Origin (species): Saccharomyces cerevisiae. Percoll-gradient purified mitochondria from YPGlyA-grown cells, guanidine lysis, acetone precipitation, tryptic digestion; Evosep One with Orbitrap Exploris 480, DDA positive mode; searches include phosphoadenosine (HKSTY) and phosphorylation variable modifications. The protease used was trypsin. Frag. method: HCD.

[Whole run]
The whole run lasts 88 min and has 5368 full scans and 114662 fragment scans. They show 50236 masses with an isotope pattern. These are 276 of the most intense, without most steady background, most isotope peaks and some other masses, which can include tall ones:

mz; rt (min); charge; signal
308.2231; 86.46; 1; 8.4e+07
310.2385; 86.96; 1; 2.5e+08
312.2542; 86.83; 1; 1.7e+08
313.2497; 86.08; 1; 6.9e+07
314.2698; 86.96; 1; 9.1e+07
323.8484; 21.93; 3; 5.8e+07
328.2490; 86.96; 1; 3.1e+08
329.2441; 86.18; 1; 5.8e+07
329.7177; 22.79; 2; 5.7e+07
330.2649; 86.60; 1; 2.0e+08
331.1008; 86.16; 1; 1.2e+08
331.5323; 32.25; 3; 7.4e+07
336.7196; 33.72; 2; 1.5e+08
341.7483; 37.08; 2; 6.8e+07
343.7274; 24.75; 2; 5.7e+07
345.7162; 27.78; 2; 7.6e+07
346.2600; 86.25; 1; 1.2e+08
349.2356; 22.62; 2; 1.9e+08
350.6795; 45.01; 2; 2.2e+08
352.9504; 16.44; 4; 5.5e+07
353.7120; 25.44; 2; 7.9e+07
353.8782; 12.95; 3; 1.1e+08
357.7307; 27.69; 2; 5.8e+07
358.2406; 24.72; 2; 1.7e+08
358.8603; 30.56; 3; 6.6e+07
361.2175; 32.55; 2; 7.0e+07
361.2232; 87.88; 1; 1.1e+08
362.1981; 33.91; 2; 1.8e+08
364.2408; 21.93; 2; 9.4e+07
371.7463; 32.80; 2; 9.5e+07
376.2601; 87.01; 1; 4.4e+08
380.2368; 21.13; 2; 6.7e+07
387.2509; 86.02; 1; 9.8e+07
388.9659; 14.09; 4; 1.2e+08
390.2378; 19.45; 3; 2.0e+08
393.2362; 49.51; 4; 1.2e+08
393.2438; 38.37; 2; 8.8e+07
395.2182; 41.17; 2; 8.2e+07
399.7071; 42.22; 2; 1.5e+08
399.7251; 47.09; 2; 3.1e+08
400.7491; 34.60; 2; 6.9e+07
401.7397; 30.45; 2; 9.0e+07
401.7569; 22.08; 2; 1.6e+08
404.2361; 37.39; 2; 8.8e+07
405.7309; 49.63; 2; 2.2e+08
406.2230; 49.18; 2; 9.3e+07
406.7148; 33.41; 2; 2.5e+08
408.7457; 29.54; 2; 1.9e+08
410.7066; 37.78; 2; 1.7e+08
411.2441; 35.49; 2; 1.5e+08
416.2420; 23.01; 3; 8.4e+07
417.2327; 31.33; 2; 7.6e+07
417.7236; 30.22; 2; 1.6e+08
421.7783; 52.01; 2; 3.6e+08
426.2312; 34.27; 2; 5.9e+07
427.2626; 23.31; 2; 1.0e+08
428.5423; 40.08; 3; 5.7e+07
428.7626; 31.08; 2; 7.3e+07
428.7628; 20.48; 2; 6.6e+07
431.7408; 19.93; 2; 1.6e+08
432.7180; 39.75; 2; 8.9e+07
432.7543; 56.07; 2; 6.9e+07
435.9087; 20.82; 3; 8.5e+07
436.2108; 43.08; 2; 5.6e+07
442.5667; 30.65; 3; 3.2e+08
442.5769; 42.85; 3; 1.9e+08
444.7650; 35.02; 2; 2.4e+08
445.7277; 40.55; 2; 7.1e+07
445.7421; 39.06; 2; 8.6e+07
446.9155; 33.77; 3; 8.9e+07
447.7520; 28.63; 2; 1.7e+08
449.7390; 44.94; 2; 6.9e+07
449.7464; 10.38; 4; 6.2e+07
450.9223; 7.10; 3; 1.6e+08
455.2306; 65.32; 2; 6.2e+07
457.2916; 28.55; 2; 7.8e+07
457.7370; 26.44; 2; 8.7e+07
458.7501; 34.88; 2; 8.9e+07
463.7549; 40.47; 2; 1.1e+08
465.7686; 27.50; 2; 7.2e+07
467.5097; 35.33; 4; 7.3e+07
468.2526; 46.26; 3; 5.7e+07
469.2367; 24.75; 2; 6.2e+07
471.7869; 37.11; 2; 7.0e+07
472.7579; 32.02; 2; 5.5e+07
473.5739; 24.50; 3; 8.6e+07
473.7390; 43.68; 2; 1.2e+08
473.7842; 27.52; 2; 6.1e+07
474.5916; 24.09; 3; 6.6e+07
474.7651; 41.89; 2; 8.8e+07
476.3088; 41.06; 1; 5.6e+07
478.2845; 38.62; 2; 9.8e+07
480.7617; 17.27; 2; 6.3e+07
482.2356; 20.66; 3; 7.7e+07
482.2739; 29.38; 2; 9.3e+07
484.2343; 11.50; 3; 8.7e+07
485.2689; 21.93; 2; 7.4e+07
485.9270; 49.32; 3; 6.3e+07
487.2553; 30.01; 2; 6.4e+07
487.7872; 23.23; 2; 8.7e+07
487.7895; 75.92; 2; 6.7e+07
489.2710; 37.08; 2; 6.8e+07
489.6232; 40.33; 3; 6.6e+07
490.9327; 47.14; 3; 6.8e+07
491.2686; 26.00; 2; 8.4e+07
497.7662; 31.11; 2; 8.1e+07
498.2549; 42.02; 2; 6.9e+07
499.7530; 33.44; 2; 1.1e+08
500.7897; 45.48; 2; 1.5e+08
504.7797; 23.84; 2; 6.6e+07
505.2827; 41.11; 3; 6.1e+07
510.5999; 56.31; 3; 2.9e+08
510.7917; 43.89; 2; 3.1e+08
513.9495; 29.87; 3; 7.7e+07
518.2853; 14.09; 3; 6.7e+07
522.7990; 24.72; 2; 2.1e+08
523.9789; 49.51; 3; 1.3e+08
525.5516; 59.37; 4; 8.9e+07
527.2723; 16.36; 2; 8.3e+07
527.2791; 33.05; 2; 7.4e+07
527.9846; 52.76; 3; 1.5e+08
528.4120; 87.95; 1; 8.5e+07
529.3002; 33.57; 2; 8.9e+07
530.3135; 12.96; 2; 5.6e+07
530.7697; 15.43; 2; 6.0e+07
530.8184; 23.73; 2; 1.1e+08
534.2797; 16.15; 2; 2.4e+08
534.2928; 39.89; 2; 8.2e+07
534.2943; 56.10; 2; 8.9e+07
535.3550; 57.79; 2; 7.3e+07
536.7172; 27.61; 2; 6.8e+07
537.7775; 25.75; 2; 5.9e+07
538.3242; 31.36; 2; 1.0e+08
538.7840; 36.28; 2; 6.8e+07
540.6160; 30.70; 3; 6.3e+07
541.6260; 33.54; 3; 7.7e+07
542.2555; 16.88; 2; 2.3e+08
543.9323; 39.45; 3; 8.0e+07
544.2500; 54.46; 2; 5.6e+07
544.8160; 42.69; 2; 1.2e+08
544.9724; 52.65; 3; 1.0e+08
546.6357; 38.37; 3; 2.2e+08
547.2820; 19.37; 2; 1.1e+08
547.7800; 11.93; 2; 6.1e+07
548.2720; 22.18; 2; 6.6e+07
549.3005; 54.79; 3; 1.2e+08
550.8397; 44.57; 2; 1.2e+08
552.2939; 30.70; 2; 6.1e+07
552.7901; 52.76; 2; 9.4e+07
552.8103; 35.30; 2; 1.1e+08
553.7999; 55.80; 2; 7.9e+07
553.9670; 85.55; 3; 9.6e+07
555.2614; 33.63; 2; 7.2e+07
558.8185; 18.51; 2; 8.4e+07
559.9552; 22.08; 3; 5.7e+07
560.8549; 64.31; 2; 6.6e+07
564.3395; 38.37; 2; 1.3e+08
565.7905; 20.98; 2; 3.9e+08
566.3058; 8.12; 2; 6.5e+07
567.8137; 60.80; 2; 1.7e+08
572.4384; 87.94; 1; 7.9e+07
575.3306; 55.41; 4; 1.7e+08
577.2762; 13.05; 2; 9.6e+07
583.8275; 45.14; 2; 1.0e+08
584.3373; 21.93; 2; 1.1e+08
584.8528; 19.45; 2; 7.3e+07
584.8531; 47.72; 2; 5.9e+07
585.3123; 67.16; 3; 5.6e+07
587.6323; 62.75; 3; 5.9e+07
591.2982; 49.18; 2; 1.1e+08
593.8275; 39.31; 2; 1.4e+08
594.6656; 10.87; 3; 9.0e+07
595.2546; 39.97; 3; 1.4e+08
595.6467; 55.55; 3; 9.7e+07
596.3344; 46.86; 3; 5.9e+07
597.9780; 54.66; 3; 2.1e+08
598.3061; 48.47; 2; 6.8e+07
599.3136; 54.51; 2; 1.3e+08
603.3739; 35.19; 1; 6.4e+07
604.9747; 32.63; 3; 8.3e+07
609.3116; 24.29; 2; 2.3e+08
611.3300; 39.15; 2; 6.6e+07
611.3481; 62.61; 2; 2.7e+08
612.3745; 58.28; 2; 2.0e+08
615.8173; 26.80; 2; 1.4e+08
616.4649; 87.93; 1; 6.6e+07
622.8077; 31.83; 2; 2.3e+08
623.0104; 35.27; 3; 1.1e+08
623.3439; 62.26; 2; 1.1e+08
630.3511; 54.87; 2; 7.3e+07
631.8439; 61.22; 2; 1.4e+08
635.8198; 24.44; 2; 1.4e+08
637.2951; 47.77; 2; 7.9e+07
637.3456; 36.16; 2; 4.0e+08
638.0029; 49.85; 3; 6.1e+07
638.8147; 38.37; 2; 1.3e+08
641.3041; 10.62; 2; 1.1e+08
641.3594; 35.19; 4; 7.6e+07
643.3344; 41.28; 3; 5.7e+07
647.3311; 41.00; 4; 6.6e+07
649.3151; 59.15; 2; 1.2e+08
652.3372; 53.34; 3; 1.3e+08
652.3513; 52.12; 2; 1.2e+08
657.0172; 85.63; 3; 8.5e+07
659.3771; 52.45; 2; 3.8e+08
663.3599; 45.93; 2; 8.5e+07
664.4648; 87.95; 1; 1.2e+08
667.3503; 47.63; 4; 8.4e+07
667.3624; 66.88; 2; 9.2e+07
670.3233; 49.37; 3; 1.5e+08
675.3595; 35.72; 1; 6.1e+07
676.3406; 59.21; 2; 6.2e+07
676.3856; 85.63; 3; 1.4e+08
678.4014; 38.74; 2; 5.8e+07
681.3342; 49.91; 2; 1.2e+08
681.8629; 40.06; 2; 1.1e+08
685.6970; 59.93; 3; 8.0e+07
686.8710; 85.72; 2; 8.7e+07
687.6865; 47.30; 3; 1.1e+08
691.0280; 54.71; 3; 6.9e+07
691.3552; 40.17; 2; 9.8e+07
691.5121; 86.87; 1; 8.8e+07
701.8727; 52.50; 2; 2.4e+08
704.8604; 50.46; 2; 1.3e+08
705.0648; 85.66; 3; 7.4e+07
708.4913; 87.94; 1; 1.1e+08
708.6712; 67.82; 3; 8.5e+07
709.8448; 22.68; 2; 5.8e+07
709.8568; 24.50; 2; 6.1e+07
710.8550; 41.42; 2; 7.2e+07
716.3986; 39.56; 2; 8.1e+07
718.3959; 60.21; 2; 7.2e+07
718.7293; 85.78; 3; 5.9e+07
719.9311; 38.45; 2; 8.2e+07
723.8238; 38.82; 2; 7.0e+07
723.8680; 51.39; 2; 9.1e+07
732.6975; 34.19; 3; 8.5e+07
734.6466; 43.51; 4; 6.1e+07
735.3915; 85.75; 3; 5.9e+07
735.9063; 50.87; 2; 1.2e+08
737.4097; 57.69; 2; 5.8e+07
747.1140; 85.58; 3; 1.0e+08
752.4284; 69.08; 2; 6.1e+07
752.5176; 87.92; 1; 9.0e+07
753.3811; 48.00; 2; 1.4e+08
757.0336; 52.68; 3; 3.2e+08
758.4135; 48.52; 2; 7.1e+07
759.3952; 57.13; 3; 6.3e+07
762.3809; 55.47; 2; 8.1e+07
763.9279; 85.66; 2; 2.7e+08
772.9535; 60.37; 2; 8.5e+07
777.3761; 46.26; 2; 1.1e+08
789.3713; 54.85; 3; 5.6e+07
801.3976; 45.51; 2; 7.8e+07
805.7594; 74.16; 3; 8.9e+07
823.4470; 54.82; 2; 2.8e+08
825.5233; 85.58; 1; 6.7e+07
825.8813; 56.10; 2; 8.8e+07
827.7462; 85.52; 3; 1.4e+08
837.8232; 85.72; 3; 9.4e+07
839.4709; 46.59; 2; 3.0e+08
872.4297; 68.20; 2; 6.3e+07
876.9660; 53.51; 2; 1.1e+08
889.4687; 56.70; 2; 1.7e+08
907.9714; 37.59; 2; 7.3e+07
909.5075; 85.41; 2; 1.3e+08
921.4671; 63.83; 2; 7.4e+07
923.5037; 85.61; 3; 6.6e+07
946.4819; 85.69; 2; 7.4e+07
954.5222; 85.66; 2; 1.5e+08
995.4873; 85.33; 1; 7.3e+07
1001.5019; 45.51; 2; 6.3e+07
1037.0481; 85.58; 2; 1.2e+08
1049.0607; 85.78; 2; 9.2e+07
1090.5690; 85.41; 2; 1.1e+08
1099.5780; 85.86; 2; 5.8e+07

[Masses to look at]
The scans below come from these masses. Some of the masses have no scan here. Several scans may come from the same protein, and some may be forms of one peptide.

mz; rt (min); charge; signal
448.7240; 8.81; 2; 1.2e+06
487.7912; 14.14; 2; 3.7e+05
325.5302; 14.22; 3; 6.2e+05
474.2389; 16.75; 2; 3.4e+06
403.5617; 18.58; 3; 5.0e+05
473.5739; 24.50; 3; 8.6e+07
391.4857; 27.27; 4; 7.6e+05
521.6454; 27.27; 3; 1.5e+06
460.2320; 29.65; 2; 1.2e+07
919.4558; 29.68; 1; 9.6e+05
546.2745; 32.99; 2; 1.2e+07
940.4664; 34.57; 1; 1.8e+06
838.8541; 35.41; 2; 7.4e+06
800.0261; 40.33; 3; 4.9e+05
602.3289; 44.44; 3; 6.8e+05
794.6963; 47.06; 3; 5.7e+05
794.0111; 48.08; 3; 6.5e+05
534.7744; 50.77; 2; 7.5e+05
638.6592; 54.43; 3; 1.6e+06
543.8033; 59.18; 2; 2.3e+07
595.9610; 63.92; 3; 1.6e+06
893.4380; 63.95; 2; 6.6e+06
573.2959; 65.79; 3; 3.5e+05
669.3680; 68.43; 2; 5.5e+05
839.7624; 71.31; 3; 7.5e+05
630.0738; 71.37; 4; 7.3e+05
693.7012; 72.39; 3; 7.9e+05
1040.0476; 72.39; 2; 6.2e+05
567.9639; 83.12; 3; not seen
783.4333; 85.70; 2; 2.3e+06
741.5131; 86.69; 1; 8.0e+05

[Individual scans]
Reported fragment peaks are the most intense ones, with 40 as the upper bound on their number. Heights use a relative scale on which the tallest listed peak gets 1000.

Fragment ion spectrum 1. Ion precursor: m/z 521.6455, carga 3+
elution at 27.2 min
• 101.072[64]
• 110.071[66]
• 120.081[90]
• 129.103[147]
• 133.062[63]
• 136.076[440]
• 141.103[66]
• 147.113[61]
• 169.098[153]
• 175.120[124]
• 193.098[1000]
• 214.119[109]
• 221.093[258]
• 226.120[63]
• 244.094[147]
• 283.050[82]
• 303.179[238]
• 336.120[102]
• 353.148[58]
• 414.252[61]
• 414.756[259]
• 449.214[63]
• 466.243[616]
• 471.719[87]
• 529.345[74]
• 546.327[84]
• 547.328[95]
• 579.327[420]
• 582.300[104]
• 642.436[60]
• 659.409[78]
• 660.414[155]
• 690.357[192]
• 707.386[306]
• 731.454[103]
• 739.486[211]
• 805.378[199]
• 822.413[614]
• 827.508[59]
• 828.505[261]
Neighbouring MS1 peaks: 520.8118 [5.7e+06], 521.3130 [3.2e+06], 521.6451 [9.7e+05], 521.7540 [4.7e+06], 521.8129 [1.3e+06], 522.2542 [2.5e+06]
Labelled peaks: {"175.120": "y1", "529.345": "y5", "582.300": "b5", "642.436": "y6", "739.486": "y7"}
Best match: RNPVDNKPLIAGLR, probability 90%
From: Coenzyme Q-binding protein COQ10, mitochondrial (COQ10, Q08058)

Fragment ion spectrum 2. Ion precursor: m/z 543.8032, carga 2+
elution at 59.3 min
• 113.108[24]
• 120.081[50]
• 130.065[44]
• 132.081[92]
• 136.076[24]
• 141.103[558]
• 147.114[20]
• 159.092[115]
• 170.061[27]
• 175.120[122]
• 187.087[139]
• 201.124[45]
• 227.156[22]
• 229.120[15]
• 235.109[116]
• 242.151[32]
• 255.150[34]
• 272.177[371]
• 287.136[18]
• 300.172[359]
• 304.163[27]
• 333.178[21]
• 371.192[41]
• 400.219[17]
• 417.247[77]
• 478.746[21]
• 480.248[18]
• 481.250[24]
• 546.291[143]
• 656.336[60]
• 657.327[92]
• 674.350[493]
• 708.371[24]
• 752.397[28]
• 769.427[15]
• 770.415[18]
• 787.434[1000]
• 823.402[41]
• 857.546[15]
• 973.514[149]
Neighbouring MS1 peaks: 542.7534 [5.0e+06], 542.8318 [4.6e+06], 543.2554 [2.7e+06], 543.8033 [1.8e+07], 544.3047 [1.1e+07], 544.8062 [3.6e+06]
Labelled peaks: {"159.092": "immonium W", "175.120": "y1", "242.151": "internal-IQ", "272.177": "a2", "287.136": "y2-NH3", "300.172": "b2", "304.163": "y2", "371.192": "internal-IQE", "400.219": "y3-NH3", "417.247": "y3", "478.746": "y7-NH3++", "546.291": "y4", "656.336": "y5-H2O", "657.327": "y5-NH3", "674.350": "y5", "769.427": "y6-H2O", "770.415": "y6-NH3", "787.434": "y6", "973.514": "y7"}
Best match: LWIQELER, probability 99%
From: Respiratory supercomplex factor 1, mitochondrial (RCF1, Q03713)

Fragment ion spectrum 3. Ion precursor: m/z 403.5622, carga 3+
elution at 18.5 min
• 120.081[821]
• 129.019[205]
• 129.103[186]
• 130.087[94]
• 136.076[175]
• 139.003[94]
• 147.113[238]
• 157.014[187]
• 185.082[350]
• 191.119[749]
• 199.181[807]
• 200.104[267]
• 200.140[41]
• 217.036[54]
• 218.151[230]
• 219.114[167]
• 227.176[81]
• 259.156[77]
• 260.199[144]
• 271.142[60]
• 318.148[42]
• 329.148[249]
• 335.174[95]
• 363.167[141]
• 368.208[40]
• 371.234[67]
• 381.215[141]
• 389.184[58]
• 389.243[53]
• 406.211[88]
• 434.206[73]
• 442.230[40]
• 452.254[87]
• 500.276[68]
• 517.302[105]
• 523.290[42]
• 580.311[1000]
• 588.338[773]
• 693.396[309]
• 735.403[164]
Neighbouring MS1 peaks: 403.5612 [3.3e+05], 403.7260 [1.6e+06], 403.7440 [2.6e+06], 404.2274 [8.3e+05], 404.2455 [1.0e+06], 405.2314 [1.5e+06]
Labelled peaks: {"129.103": "y1-H2O", "130.087": "y1-NH3", "147.113": "y1", "259.156": "y4++", "260.199": "y2", "371.234": "y3-H2O", "389.243": "y3", "500.276": "y4-NH3", "517.302": "y4"}
Best match: LQLAHEQELK, probability 90%
From: Cytochrome c oxidase assembly factor 2 (COA2, Q3E823)

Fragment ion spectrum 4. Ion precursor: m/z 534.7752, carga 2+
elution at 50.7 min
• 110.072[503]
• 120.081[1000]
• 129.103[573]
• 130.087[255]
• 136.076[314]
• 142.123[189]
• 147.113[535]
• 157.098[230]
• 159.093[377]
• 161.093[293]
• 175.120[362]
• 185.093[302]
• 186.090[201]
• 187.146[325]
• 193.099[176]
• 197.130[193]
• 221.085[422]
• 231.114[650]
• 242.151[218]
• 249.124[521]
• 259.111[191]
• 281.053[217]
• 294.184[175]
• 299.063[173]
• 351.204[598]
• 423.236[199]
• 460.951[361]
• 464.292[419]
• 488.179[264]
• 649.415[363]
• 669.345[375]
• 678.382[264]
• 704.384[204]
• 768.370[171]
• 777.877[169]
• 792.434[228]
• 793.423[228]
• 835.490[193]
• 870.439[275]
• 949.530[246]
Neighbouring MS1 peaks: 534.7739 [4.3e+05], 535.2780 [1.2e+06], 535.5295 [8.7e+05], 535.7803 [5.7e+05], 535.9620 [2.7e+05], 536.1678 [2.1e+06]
Labelled peaks: {"120.081": "immonium F", "129.103": "y1-H2O", "130.087": "y1-NH3", "147.113": "y1", "249.124": "a2", "259.111": "b2-H2O", "294.184": "y2", "351.204": "y3", "464.292": "y4", "488.179": "b4-H2O", "678.382": "y6", "792.434": "y7"}
Best match: EFNDVIGFK, probability 98%
From: Apurinic-apyrimidinic endonuclease 1 (APN1, P22936)

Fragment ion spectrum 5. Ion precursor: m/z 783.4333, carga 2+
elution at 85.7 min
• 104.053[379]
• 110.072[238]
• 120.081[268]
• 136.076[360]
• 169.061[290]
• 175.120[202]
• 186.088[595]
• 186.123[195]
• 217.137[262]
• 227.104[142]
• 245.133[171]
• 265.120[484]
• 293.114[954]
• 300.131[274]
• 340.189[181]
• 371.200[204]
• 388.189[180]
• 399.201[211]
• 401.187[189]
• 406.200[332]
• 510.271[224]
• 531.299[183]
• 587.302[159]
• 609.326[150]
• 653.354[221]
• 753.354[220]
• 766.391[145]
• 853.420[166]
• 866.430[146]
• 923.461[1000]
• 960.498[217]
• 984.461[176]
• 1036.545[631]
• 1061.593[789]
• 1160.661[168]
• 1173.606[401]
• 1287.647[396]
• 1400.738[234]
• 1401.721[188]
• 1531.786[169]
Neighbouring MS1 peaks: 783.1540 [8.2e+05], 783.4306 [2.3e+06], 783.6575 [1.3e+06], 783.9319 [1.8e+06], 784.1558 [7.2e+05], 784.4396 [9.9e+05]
Labelled peaks: {"136.076": "immonium Y", "265.120": "a2", "293.114": "b2", "340.189": "internal-PEI", "388.189": "b3-H2O", "406.200": "b3", "531.299": "y9++", "609.326": "y5", "653.354": "internal-PEILEA", "1061.593": "y9", "1160.661": "y10"}
Best match: EYIVPEILEAYVK, probability 90%
From: Mitochondrial import inner membrane translocase subunit TIM44 (TIM44, Q01852)

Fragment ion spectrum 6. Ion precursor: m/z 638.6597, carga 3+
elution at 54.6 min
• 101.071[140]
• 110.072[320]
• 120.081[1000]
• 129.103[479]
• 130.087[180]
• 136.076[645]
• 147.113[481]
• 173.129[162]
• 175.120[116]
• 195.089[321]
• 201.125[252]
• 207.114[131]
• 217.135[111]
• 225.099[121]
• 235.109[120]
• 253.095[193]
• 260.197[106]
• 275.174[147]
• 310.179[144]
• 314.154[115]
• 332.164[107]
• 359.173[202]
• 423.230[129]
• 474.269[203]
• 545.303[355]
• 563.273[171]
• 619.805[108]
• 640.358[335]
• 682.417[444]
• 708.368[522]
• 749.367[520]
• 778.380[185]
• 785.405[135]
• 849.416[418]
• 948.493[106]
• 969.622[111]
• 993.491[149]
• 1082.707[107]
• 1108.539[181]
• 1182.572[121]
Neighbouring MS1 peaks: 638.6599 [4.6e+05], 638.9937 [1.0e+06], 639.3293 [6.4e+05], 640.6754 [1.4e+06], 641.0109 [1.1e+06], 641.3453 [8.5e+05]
Labelled peaks: {"101.071": "immonium Q", "120.081": "immonium F", "129.103": "y1-H2O", "130.087": "y1-NH3", "136.076": "immonium Y", "147.113": "y1", "207.114": "internal-FS-CO", "235.109": "internal-FS", "275.174": "y2", "359.173": "internal-PFN", "474.269": "y4", "545.303": "y5", "708.368": "y6", "749.367": "b6", "993.491": "b8"}
Best match: KWFSEAPFNVYAAQQK, probability 90%
From: Mitochondrial import inner membrane translocase subunit TIM44 (TIM44, Q01852)

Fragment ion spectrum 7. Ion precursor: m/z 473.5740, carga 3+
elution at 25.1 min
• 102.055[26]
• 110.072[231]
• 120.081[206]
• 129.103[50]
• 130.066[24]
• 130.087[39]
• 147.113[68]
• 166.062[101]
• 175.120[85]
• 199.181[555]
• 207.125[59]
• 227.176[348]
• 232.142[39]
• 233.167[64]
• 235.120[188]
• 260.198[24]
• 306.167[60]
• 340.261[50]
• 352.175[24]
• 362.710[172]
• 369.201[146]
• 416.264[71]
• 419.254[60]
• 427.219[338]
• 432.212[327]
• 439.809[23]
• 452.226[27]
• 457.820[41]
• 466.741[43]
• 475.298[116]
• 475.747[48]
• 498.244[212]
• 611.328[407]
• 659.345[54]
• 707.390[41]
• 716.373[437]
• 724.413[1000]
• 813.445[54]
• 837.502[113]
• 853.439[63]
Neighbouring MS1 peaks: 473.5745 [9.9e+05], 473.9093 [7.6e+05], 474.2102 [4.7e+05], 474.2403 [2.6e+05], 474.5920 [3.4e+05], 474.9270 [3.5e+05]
Labelled peaks: no ion series assigned
Best match: no reliable match

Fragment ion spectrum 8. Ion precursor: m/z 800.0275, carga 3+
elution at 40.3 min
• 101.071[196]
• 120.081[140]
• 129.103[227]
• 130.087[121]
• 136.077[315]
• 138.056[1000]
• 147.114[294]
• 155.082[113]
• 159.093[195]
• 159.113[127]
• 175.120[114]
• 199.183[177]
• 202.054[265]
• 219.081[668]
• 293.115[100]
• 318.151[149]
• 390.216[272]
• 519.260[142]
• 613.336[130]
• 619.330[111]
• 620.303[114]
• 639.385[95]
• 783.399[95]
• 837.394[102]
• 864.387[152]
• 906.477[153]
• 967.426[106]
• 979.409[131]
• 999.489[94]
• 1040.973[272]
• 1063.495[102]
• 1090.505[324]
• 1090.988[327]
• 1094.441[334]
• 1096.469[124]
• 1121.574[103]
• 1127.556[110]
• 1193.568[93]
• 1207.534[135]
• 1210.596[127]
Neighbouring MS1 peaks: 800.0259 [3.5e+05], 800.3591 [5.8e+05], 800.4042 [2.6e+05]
Labelled peaks: {"101.071": "immonium Q", "120.081": "immonium F", "129.103": "y1-H2O", "130.087": "y1-NH3", "147.114": "y1", "155.082": "b2-CH4SO", "159.093": "immonium W", "219.081": "b2", "318.151": "b3", "390.216": "y3", "519.260": "y4", "620.303": "y5", "837.394": "b7", "864.387": "y7", "967.426": "y16++", "979.409": "y8", "1040.973": "y17++", "1063.495": "b9", "1090.505": "y18++", "1094.441": "y9", "1127.556": "b10-CH4SO", "1207.534": "y10"}
Best match: AM(ox)VFTRDPEQIDDDETEGWK, probability 99%
From: Mitochondrial import inner membrane translocase subunit TIM44 (TIM44, Q01852)

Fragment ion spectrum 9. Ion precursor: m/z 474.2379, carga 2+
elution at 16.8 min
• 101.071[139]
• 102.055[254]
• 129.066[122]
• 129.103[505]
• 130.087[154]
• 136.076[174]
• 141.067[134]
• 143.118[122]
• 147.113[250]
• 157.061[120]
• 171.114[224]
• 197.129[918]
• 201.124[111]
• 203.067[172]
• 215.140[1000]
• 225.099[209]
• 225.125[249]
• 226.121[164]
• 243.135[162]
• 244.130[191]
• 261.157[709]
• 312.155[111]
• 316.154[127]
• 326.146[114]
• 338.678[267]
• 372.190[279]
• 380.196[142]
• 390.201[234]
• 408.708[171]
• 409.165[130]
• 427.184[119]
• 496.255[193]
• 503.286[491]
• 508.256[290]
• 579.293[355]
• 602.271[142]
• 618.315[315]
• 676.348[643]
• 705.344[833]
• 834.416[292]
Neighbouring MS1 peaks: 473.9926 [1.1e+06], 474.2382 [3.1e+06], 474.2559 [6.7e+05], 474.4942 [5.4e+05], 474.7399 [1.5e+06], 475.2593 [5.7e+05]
Labelled peaks: {"102.055": "a1", "129.103": "y1-H2O", "130.087": "y1-NH3", "147.113": "y1", "201.124": "internal-LS", "203.067": "internal-SD", "215.140": "a2", "225.125": "b2-H2O", "243.135": "b2", "244.130": "y2-NH3", "261.157": "y2", "312.155": "b3-H2O", "316.154": "internal-LSD", "372.190": "y3-H2O", "390.201": "y3", "427.184": "b4-H2O", "503.286": "y4", "618.315": "y5", "705.344": "y6"}
Best match: ELSDLENK, probability 99%
From: Respiratory supercomplex factor 1, mitochondrial (RCF1, Q03713)

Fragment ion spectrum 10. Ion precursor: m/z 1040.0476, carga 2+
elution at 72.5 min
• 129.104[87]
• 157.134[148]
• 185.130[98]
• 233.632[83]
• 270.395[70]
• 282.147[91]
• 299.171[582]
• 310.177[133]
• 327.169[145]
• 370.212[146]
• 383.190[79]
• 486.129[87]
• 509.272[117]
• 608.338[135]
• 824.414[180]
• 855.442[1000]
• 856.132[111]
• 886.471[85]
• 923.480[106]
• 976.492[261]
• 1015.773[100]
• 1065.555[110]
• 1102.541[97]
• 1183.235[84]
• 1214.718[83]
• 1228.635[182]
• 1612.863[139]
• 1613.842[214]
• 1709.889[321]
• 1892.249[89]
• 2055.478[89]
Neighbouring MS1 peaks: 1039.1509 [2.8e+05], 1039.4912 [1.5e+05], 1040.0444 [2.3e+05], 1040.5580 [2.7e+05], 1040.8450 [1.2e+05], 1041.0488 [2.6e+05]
Labelled peaks: {"129.104": "y1-H2O", "157.134": "a2", "185.130": "b2", "282.147": "b3-NH3", "299.171": "b3", "310.177": "y2", "370.212": "b4", "509.272": "y4", "608.338": "y5", "824.414": "y7", "855.442": "y16++", "923.480": "y8", "976.492": "y9-H2O", "1065.555": "y10", "1228.635": "y11", "1709.889": "y16"}
Best match: AINAPPSTVYAAVSEVAQYK, probability 99%
From: Coenzyme Q-binding protein COQ10, mitochondrial (COQ10, Q08058)

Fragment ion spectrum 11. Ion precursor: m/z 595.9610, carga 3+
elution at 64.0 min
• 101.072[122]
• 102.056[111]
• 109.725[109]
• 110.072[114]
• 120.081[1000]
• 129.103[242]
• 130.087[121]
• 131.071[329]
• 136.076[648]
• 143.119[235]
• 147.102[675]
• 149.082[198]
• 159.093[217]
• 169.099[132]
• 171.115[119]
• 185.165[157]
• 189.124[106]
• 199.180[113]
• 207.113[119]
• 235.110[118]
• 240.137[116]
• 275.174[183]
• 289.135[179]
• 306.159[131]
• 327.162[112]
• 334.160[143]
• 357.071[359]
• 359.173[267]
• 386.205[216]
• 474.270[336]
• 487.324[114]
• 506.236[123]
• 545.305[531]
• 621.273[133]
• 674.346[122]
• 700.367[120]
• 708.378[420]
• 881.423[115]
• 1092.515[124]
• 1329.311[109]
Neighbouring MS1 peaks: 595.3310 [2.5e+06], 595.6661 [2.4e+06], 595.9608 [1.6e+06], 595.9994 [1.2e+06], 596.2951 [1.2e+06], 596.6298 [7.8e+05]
Compared with scan 6, this peptide measures about 128.10 Da lighter. The peaks in common include that scan's y2, y4, y5 and y6. Shifted by that mass: scan 6's b6 to 621.273 (b5 here).
Labelled peaks: {"101.072": "immonium Q", "102.056": "immonium E", "120.081": "immonium F", "129.103": "y1-H2O", "130.087": "y1-NH3", "136.076": "immonium Y", "159.093": "immonium W", "169.099": "internal-AP", "207.113": "internal-FS-CO", "235.110": "internal-FS", "275.174": "y2", "306.159": "a2", "334.160": "b2", "359.173": "internal-PFN", "386.205": "y3-NH3", "474.270": "y4", "545.305": "y5", "621.273": "b5", "674.346": "y12-H2O++", "708.378": "y6"}
Best match: WFSEAPFNVYAAQQK, probability 90%
From: Mitochondrial import inner membrane translocase subunit TIM44 (TIM44, Q01852)

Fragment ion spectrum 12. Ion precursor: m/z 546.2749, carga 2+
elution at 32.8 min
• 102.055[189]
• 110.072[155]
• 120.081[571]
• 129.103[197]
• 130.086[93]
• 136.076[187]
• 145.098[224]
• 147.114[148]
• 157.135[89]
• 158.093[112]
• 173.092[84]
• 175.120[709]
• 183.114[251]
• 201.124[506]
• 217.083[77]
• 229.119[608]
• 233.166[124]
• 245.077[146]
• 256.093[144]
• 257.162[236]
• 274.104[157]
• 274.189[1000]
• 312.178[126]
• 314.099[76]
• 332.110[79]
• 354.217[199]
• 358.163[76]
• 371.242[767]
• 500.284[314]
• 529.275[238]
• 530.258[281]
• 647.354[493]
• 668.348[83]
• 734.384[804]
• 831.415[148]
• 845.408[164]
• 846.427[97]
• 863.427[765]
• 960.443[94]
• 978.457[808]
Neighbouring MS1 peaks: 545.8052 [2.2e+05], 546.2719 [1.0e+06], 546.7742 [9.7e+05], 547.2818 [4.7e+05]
Labelled peaks: {"102.055": "immonium E", "120.081": "immonium F", "158.093": "y1-NH3", "175.120": "y1", "201.124": "a2", "217.083": "internal-ES", "229.119": "b2", "245.077": "internal-DE", "257.162": "y2-NH3", "274.189": "y2", "314.099": "internal-DES-H2O", "332.110": "internal-DES", "354.217": "y3-NH3", "358.163": "b3", "371.242": "y3", "500.284": "y4", "647.354": "y5", "734.384": "y6", "863.427": "y7", "960.443": "y8-H2O", "978.457": "y8"}
Best match: LDESFEPVR, probability 99%
From: Mitochondrial import inner membrane translocase subunit TIM44 (TIM44, Q01852)

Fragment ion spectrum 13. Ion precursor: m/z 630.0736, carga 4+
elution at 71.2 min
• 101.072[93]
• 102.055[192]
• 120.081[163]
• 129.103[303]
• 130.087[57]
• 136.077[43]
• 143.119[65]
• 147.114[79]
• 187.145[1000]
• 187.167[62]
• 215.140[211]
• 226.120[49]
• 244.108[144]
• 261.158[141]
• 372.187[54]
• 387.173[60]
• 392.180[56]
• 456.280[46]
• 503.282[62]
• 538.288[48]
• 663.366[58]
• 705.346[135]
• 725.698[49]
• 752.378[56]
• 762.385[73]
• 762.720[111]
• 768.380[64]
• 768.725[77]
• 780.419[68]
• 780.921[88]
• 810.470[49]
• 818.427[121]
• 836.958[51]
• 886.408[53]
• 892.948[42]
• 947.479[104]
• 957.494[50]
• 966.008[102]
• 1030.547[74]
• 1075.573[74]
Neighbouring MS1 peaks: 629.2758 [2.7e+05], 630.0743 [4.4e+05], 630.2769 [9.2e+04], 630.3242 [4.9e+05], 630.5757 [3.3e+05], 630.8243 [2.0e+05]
Relative to scan 9, the neutral mass is about 1569.80 Da heavier. Recurring here: that scan's y1, y2, y4 and y6.
Labelled peaks: {"102.055": "immonium E", "129.103": "y1-H2O", "130.087": "y1-NH3", "147.114": "y1", "187.145": "a2", "215.140": "b2", "261.158": "y2", "372.187": "y3-H2O", "503.282": "y4", "538.288": "y9++", "705.346": "y6", "768.380": "y19+++", "780.419": "y13++", "780.921": "y13++ iso1", "818.427": "y7", "836.958": "y14++", "947.479": "y8", "957.494": "y16-NH3++", "966.008": "y16++", "1075.573": "y9"}
Best match: TLENEEEIKNLEKELSDLENK, probability 99%
From: Respiratory supercomplex factor 1, mitochondrial (RCF1, Q03713)

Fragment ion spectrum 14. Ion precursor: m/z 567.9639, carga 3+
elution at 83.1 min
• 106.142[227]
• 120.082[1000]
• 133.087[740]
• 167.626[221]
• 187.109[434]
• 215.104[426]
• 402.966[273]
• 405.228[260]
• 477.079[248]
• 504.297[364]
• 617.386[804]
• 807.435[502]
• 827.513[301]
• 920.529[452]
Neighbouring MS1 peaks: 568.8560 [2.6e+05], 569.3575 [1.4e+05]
Labelled peaks: {"405.228": "y3", "504.297": "y4", "617.386": "y5", "827.513": "y7"}
Best match: LWDESENPLIVVMR with an M+1 precursor, probability 90%
From: Mitochondrial import inner membrane translocase subunit TIM44 (TIM44, Q01852)

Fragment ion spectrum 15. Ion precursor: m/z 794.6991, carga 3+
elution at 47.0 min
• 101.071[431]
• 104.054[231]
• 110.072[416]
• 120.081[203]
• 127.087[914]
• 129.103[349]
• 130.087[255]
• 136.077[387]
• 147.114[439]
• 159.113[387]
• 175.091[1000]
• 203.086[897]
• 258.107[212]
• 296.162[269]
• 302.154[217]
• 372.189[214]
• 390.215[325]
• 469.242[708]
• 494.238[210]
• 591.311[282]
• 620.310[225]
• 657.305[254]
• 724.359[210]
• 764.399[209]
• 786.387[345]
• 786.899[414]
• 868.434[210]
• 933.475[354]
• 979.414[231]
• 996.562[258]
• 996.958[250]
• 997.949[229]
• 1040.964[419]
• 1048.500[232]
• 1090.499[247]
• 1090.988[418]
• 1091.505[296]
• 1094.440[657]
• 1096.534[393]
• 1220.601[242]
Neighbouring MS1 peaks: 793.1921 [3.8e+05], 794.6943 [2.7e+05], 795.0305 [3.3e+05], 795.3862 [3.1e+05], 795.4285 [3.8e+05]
Compared with scan 8, the neutral mass is about 15.99 Da lighter. Recurring here: scan 8's y1, y3, y5, y8, y9, y17++ and y18++.
Labelled peaks: {"101.071": "immonium Q", "104.054": "immonium M", "120.081": "immonium F", "129.103": "y1-H2O", "130.087": "y1-NH3", "147.114": "y1", "175.091": "a2", "203.086": "b2", "302.154": "b3", "390.215": "y3", "620.310": "y5", "979.414": "y8", "1040.964": "y17++", "1090.499": "y18++", "1094.440": "y9"}
Best match: AMVFTRDPEQIDDDETEGWK, probability 90%
From: Mitochondrial import inner membrane translocase subunit TIM44 (TIM44, Q01852)

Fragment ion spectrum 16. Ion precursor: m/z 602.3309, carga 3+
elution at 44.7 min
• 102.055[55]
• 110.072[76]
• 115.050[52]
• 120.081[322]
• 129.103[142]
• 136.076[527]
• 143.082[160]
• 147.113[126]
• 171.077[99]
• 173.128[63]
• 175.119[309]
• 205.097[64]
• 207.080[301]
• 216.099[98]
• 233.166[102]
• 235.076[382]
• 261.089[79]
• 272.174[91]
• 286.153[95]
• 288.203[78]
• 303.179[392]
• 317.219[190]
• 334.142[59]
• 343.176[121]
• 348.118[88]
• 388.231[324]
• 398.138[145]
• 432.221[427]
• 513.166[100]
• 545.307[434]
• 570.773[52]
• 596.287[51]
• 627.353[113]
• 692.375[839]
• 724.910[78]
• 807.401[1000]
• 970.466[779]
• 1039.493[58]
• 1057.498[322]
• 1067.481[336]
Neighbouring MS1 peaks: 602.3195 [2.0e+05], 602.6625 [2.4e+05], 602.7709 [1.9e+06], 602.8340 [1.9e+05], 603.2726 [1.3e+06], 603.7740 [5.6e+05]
Labelled peaks: no ion series assigned
Best match: no reliable match

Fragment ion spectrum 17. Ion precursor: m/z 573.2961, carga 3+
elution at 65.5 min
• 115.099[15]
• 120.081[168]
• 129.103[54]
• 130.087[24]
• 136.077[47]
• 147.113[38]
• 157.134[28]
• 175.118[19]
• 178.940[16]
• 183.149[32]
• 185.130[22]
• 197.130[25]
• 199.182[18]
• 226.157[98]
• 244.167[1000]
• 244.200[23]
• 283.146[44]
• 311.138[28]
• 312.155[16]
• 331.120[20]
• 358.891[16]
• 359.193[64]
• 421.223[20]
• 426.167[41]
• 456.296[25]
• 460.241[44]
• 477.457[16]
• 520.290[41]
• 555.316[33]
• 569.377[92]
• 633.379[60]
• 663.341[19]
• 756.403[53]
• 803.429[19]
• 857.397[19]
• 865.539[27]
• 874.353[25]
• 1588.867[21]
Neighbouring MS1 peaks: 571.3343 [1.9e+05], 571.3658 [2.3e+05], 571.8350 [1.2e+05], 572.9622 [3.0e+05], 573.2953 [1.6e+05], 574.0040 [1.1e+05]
Labelled peaks: {"175.118": "y1", "421.223": "y3", "520.290": "y4", "569.377": "y5-CH4SO", "633.379": "y5", "874.353": "b7"}
Best match: LWDESENPLIVVM(ox)R with an M+1 precursor, probability 90%
From: Mitochondrial import inner membrane translocase subunit TIM44 (TIM44, Q01852)

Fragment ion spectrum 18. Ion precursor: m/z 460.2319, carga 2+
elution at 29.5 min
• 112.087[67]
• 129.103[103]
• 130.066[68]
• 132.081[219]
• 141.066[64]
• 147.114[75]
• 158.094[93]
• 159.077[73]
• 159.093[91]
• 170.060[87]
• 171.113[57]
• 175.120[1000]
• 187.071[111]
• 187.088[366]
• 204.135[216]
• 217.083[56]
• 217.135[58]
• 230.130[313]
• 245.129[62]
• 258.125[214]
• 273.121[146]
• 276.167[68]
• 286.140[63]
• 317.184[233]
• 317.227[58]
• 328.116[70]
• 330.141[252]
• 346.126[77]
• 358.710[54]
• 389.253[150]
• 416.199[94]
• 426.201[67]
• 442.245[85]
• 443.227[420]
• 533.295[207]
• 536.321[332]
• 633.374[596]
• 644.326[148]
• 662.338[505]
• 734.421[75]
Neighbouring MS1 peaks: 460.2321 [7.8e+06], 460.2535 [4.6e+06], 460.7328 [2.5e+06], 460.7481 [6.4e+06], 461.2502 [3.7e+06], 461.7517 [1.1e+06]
Labelled peaks: {"129.103": "y1-H2O", "147.114": "y1", "159.093": "immonium W", "204.135": "y2", "230.130": "a2", "258.125": "b2", "328.116": "internal-ESE-H2O", "346.126": "internal-ESE", "416.199": "y7-NH3++", "533.295": "y5", "644.326": "y6-H2O", "662.338": "y6"}
Best match: AWESELGK, probability 98%
From: Mitochondrial import inner membrane translocase subunit TIM44 (TIM44, Q01852)
Looks chimeric with: ADTPFITR (2+), giving y1 175.120, b2 187.071, y2 276.167, y3 389.253, y4 536.321, y5 633.374, y6 734.421

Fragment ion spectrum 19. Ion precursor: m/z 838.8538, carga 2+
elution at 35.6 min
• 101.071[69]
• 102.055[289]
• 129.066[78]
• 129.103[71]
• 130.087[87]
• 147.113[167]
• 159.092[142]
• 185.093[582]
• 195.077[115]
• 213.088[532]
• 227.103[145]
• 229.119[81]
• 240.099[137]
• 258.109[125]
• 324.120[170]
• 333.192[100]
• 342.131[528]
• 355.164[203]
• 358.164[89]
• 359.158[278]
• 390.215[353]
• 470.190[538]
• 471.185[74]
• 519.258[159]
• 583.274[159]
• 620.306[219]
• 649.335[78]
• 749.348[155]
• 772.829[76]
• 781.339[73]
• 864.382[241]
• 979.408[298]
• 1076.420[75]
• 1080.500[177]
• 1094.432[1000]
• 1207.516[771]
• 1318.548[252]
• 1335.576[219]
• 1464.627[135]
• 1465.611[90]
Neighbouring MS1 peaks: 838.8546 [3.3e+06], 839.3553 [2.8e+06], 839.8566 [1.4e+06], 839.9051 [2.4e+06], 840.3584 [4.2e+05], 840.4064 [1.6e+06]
Against scan 15, the neutral mass is about 705.38 Da lighter. Shared peaks include that scan's y1, y3, y5, y8 and y9.
Labelled peaks: {"101.071": "immonium Q", "102.055": "immonium E", "129.103": "y1-H2O", "130.087": "y1-NH3", "147.113": "y1", "159.092": "immonium W", "185.093": "a2", "195.077": "b2-H2O", "213.088": "b2", "227.103": "internal-PE", "229.119": "internal-ID", "240.099": "internal-EQ-H2O", "258.109": "internal-EQ", "324.120": "b3-H2O", "333.192": "y2", "342.131": "b3", "355.164": "internal-PEQ", "390.215": "y3", "470.190": "b4", "519.258": "y4", "583.274": "b5", "620.306": "y5", "749.348": "y6", "772.829": "y13-NH3++", "781.339": "y13++", "864.382": "y7", "979.408": "y8", "1076.420": "y9-H2O", "1094.432": "y9", "1207.516": "y10", "1318.548": "y11-NH3", "1335.576": "y11", "1464.627": "y12"}
Best match: DPEQIDDDETEGWK, probability 99%
From: Mitochondrial import inner membrane translocase subunit TIM44 (TIM44, Q01852)

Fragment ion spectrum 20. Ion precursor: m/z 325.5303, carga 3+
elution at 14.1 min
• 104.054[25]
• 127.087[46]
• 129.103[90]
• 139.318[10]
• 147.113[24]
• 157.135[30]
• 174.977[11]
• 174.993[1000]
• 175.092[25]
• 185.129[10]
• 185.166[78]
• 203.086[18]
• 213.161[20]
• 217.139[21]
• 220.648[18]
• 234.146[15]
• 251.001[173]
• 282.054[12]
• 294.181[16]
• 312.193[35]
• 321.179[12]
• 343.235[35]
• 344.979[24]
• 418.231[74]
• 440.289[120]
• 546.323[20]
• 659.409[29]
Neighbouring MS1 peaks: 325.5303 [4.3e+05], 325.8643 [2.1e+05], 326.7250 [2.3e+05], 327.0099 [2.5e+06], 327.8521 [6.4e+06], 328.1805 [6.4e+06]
Labelled peaks: {"104.054": "immonium M", "129.103": "y1-H2O", "147.113": "y1", "157.135": "a2", "185.129": "b2", "234.146": "y2", "321.179": "y3", "418.231": "y4", "546.323": "y5", "659.409": "y6"}
Best match: LAMLKPSSK, probability 90%
From: Coenzyme Q-binding protein COQ10, mitochondrial (COQ10, Q08058)

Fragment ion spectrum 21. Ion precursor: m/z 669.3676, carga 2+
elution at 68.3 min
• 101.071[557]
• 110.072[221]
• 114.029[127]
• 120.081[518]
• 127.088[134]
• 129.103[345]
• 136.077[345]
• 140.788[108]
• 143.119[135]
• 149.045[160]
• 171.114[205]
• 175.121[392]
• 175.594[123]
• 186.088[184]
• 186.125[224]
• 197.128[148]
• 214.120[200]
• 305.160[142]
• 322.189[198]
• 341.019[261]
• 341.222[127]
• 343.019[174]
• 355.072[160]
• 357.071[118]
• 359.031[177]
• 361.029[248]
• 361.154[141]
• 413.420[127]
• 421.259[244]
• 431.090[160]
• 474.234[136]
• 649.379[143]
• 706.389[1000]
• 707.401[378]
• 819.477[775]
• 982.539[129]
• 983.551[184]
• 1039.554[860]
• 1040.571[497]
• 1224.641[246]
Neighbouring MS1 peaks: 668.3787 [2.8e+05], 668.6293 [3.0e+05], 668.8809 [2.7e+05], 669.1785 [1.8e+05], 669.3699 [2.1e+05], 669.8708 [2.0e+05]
Labelled peaks: {"101.071": "immonium Q", "120.081": "immonium F", "136.077": "immonium Y", "143.119": "a2", "171.114": "b2", "175.121": "y1", "186.088": "internal-GQ", "305.160": "y2-NH3", "322.189": "y2", "421.259": "y3", "649.379": "y5", "706.389": "y6", "819.477": "y7", "982.539": "y8", "1039.554": "y9", "1224.641": "y11"}
Best match: LGQGYLGIDVFR, probability 99%
From: Apurinic-apyrimidinic endonuclease 1 (APN1, P22936)

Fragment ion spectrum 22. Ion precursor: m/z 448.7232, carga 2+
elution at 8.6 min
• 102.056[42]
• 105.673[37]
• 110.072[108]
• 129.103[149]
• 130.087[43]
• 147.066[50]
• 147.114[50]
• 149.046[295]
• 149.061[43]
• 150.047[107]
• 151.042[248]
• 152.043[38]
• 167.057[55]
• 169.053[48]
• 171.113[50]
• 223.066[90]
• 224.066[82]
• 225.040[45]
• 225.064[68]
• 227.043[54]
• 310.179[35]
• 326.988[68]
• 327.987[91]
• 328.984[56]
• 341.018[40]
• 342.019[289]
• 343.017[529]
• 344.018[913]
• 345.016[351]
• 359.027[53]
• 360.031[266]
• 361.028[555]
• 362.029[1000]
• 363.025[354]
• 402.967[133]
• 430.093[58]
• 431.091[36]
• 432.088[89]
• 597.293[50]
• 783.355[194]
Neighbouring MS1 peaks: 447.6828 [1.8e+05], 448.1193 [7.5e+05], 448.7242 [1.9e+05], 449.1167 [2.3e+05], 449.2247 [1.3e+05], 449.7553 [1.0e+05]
Labelled peaks: {"102.056": "immonium E", "129.103": "y1-H2O", "130.087": "y1-NH3", "147.114": "y1", "171.113": "b2", "310.179": "y2", "597.293": "y5", "783.355": "y7"}
Best match: LGESEAYK, probability 90%
From: Mitochondrial import inner membrane translocase subunit TIM44 (TIM44, Q01852)

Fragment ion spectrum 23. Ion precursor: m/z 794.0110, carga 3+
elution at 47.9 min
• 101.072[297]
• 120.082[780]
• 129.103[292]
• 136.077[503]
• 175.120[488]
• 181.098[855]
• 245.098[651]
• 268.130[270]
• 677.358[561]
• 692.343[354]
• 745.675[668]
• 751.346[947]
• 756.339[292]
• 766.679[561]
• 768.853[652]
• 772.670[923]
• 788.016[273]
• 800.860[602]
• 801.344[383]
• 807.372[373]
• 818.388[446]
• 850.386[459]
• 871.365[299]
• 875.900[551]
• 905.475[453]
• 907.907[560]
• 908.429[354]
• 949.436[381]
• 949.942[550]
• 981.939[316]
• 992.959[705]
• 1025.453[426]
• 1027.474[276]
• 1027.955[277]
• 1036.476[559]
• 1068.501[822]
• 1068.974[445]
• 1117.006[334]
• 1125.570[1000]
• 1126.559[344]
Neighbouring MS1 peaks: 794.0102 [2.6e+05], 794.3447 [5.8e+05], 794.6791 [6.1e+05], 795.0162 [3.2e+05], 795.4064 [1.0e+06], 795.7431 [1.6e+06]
Labelled peaks: {"120.082": "immonium F", "175.120": "y1", "181.098": "y3++", "245.098": "b2", "268.130": "b3-CH4SO", "692.343": "y6-CH4SO", "756.339": "y6", "768.853": "y13-CH4SO++", "788.016": "parent-H2O+++", "800.860": "y13++", "807.372": "y7-CH4SO", "818.388": "y14-CH4SO++", "850.386": "y14++", "871.365": "y7", "875.900": "y15-CH4SO++", "907.907": "y15++", "1117.006": "y19++"}
Best match: M(ox)PSSFDVTERDLDDM(ox)TFGER, probability 90%
From: Respiratory supercomplex factor 1, mitochondrial (RCF1, Q03713)

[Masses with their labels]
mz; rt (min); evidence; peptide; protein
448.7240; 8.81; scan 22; LGESEAYK; TIM44
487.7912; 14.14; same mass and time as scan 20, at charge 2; LAMLKPSSK; COQ10
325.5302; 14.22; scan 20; LAMLKPSSK; COQ10
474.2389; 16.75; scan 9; ELSDLENK; RCF1
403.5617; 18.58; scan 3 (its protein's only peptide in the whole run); LQLAHEQELK; COA2 (rests on one peptide)
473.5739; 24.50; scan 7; not assigned; -
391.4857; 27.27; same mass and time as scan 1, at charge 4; RNPVDNKPLIAGLR; COQ10
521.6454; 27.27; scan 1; RNPVDNKPLIAGLR; COQ10
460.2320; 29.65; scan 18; AWESELGK; TIM44
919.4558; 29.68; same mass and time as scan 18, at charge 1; AWESELGK; TIM44
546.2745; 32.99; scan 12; LDESFEPVR; TIM44
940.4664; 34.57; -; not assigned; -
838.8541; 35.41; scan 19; DPEQIDDDETEGWK; TIM44
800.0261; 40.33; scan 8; AM(ox)VFTRDPEQIDDDETEGWK; TIM44
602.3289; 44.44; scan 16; not assigned; -
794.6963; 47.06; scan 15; AMVFTRDPEQIDDDETEGWK; TIM44
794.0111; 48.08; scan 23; M(ox)PSSFDVTERDLDDM(ox)TFGER; RCF1
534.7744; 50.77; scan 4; EFNDVIGFK; APN1
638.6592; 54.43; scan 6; KWFSEAPFNVYAAQQK; TIM44
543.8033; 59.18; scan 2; LWIQELER; RCF1
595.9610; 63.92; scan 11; WFSEAPFNVYAAQQK; TIM44
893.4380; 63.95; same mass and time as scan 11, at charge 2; WFSEAPFNVYAAQQK; TIM44
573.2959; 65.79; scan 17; LWDESENPLIVVM(ox)R with an M+1 precursor; TIM44
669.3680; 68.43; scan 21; LGQGYLGIDVFR; APN1
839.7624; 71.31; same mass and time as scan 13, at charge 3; TLENEEEIKNLEKELSDLENK; RCF1
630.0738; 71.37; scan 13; TLENEEEIKNLEKELSDLENK; RCF1
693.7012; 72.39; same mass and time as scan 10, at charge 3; AINAPPSTVYAAVSEVAQYK; COQ10
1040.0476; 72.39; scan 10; AINAPPSTVYAAVSEVAQYK; COQ10
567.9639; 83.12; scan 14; LWDESENPLIVVMR with an M+1 precursor; TIM44
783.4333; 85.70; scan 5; EYIVPEILEAYVK; TIM44
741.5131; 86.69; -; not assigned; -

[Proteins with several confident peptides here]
- Scans 1, 10 and 20: 3 peptides of Coenzyme Q-binding protein COQ10, mitochondrial (COQ10, Q08058). These scans cover residues 51-70, 84-97 and 195-203 of its 207 residues.
- Scans 2, 9, 13 and 23: 4 peptides of Respiratory supercomplex factor 1, mitochondrial (RCF1, Q03713). These scans cover residues 4-23, 109-116 and 135-155 of its 159 residues.
- Scans 4 and 21: 2 peptides of Apurinic-apyrimidinic endonuclease 1 (APN1, P22936). These scans cover residues 215-223 and 247-258 of its 367 residues.
- Scans 5, 6, 8, 11, 12, 14, 15, 17, 18, 19 and 22: 9 peptides of Mitochondrial import inner membrane translocase subunit TIM44 (TIM44, Q01852). These scans cover residues 82-89, 123-130, 143-151, 242-255, 295-307, 315-330 and 399-418 of its 431 residues.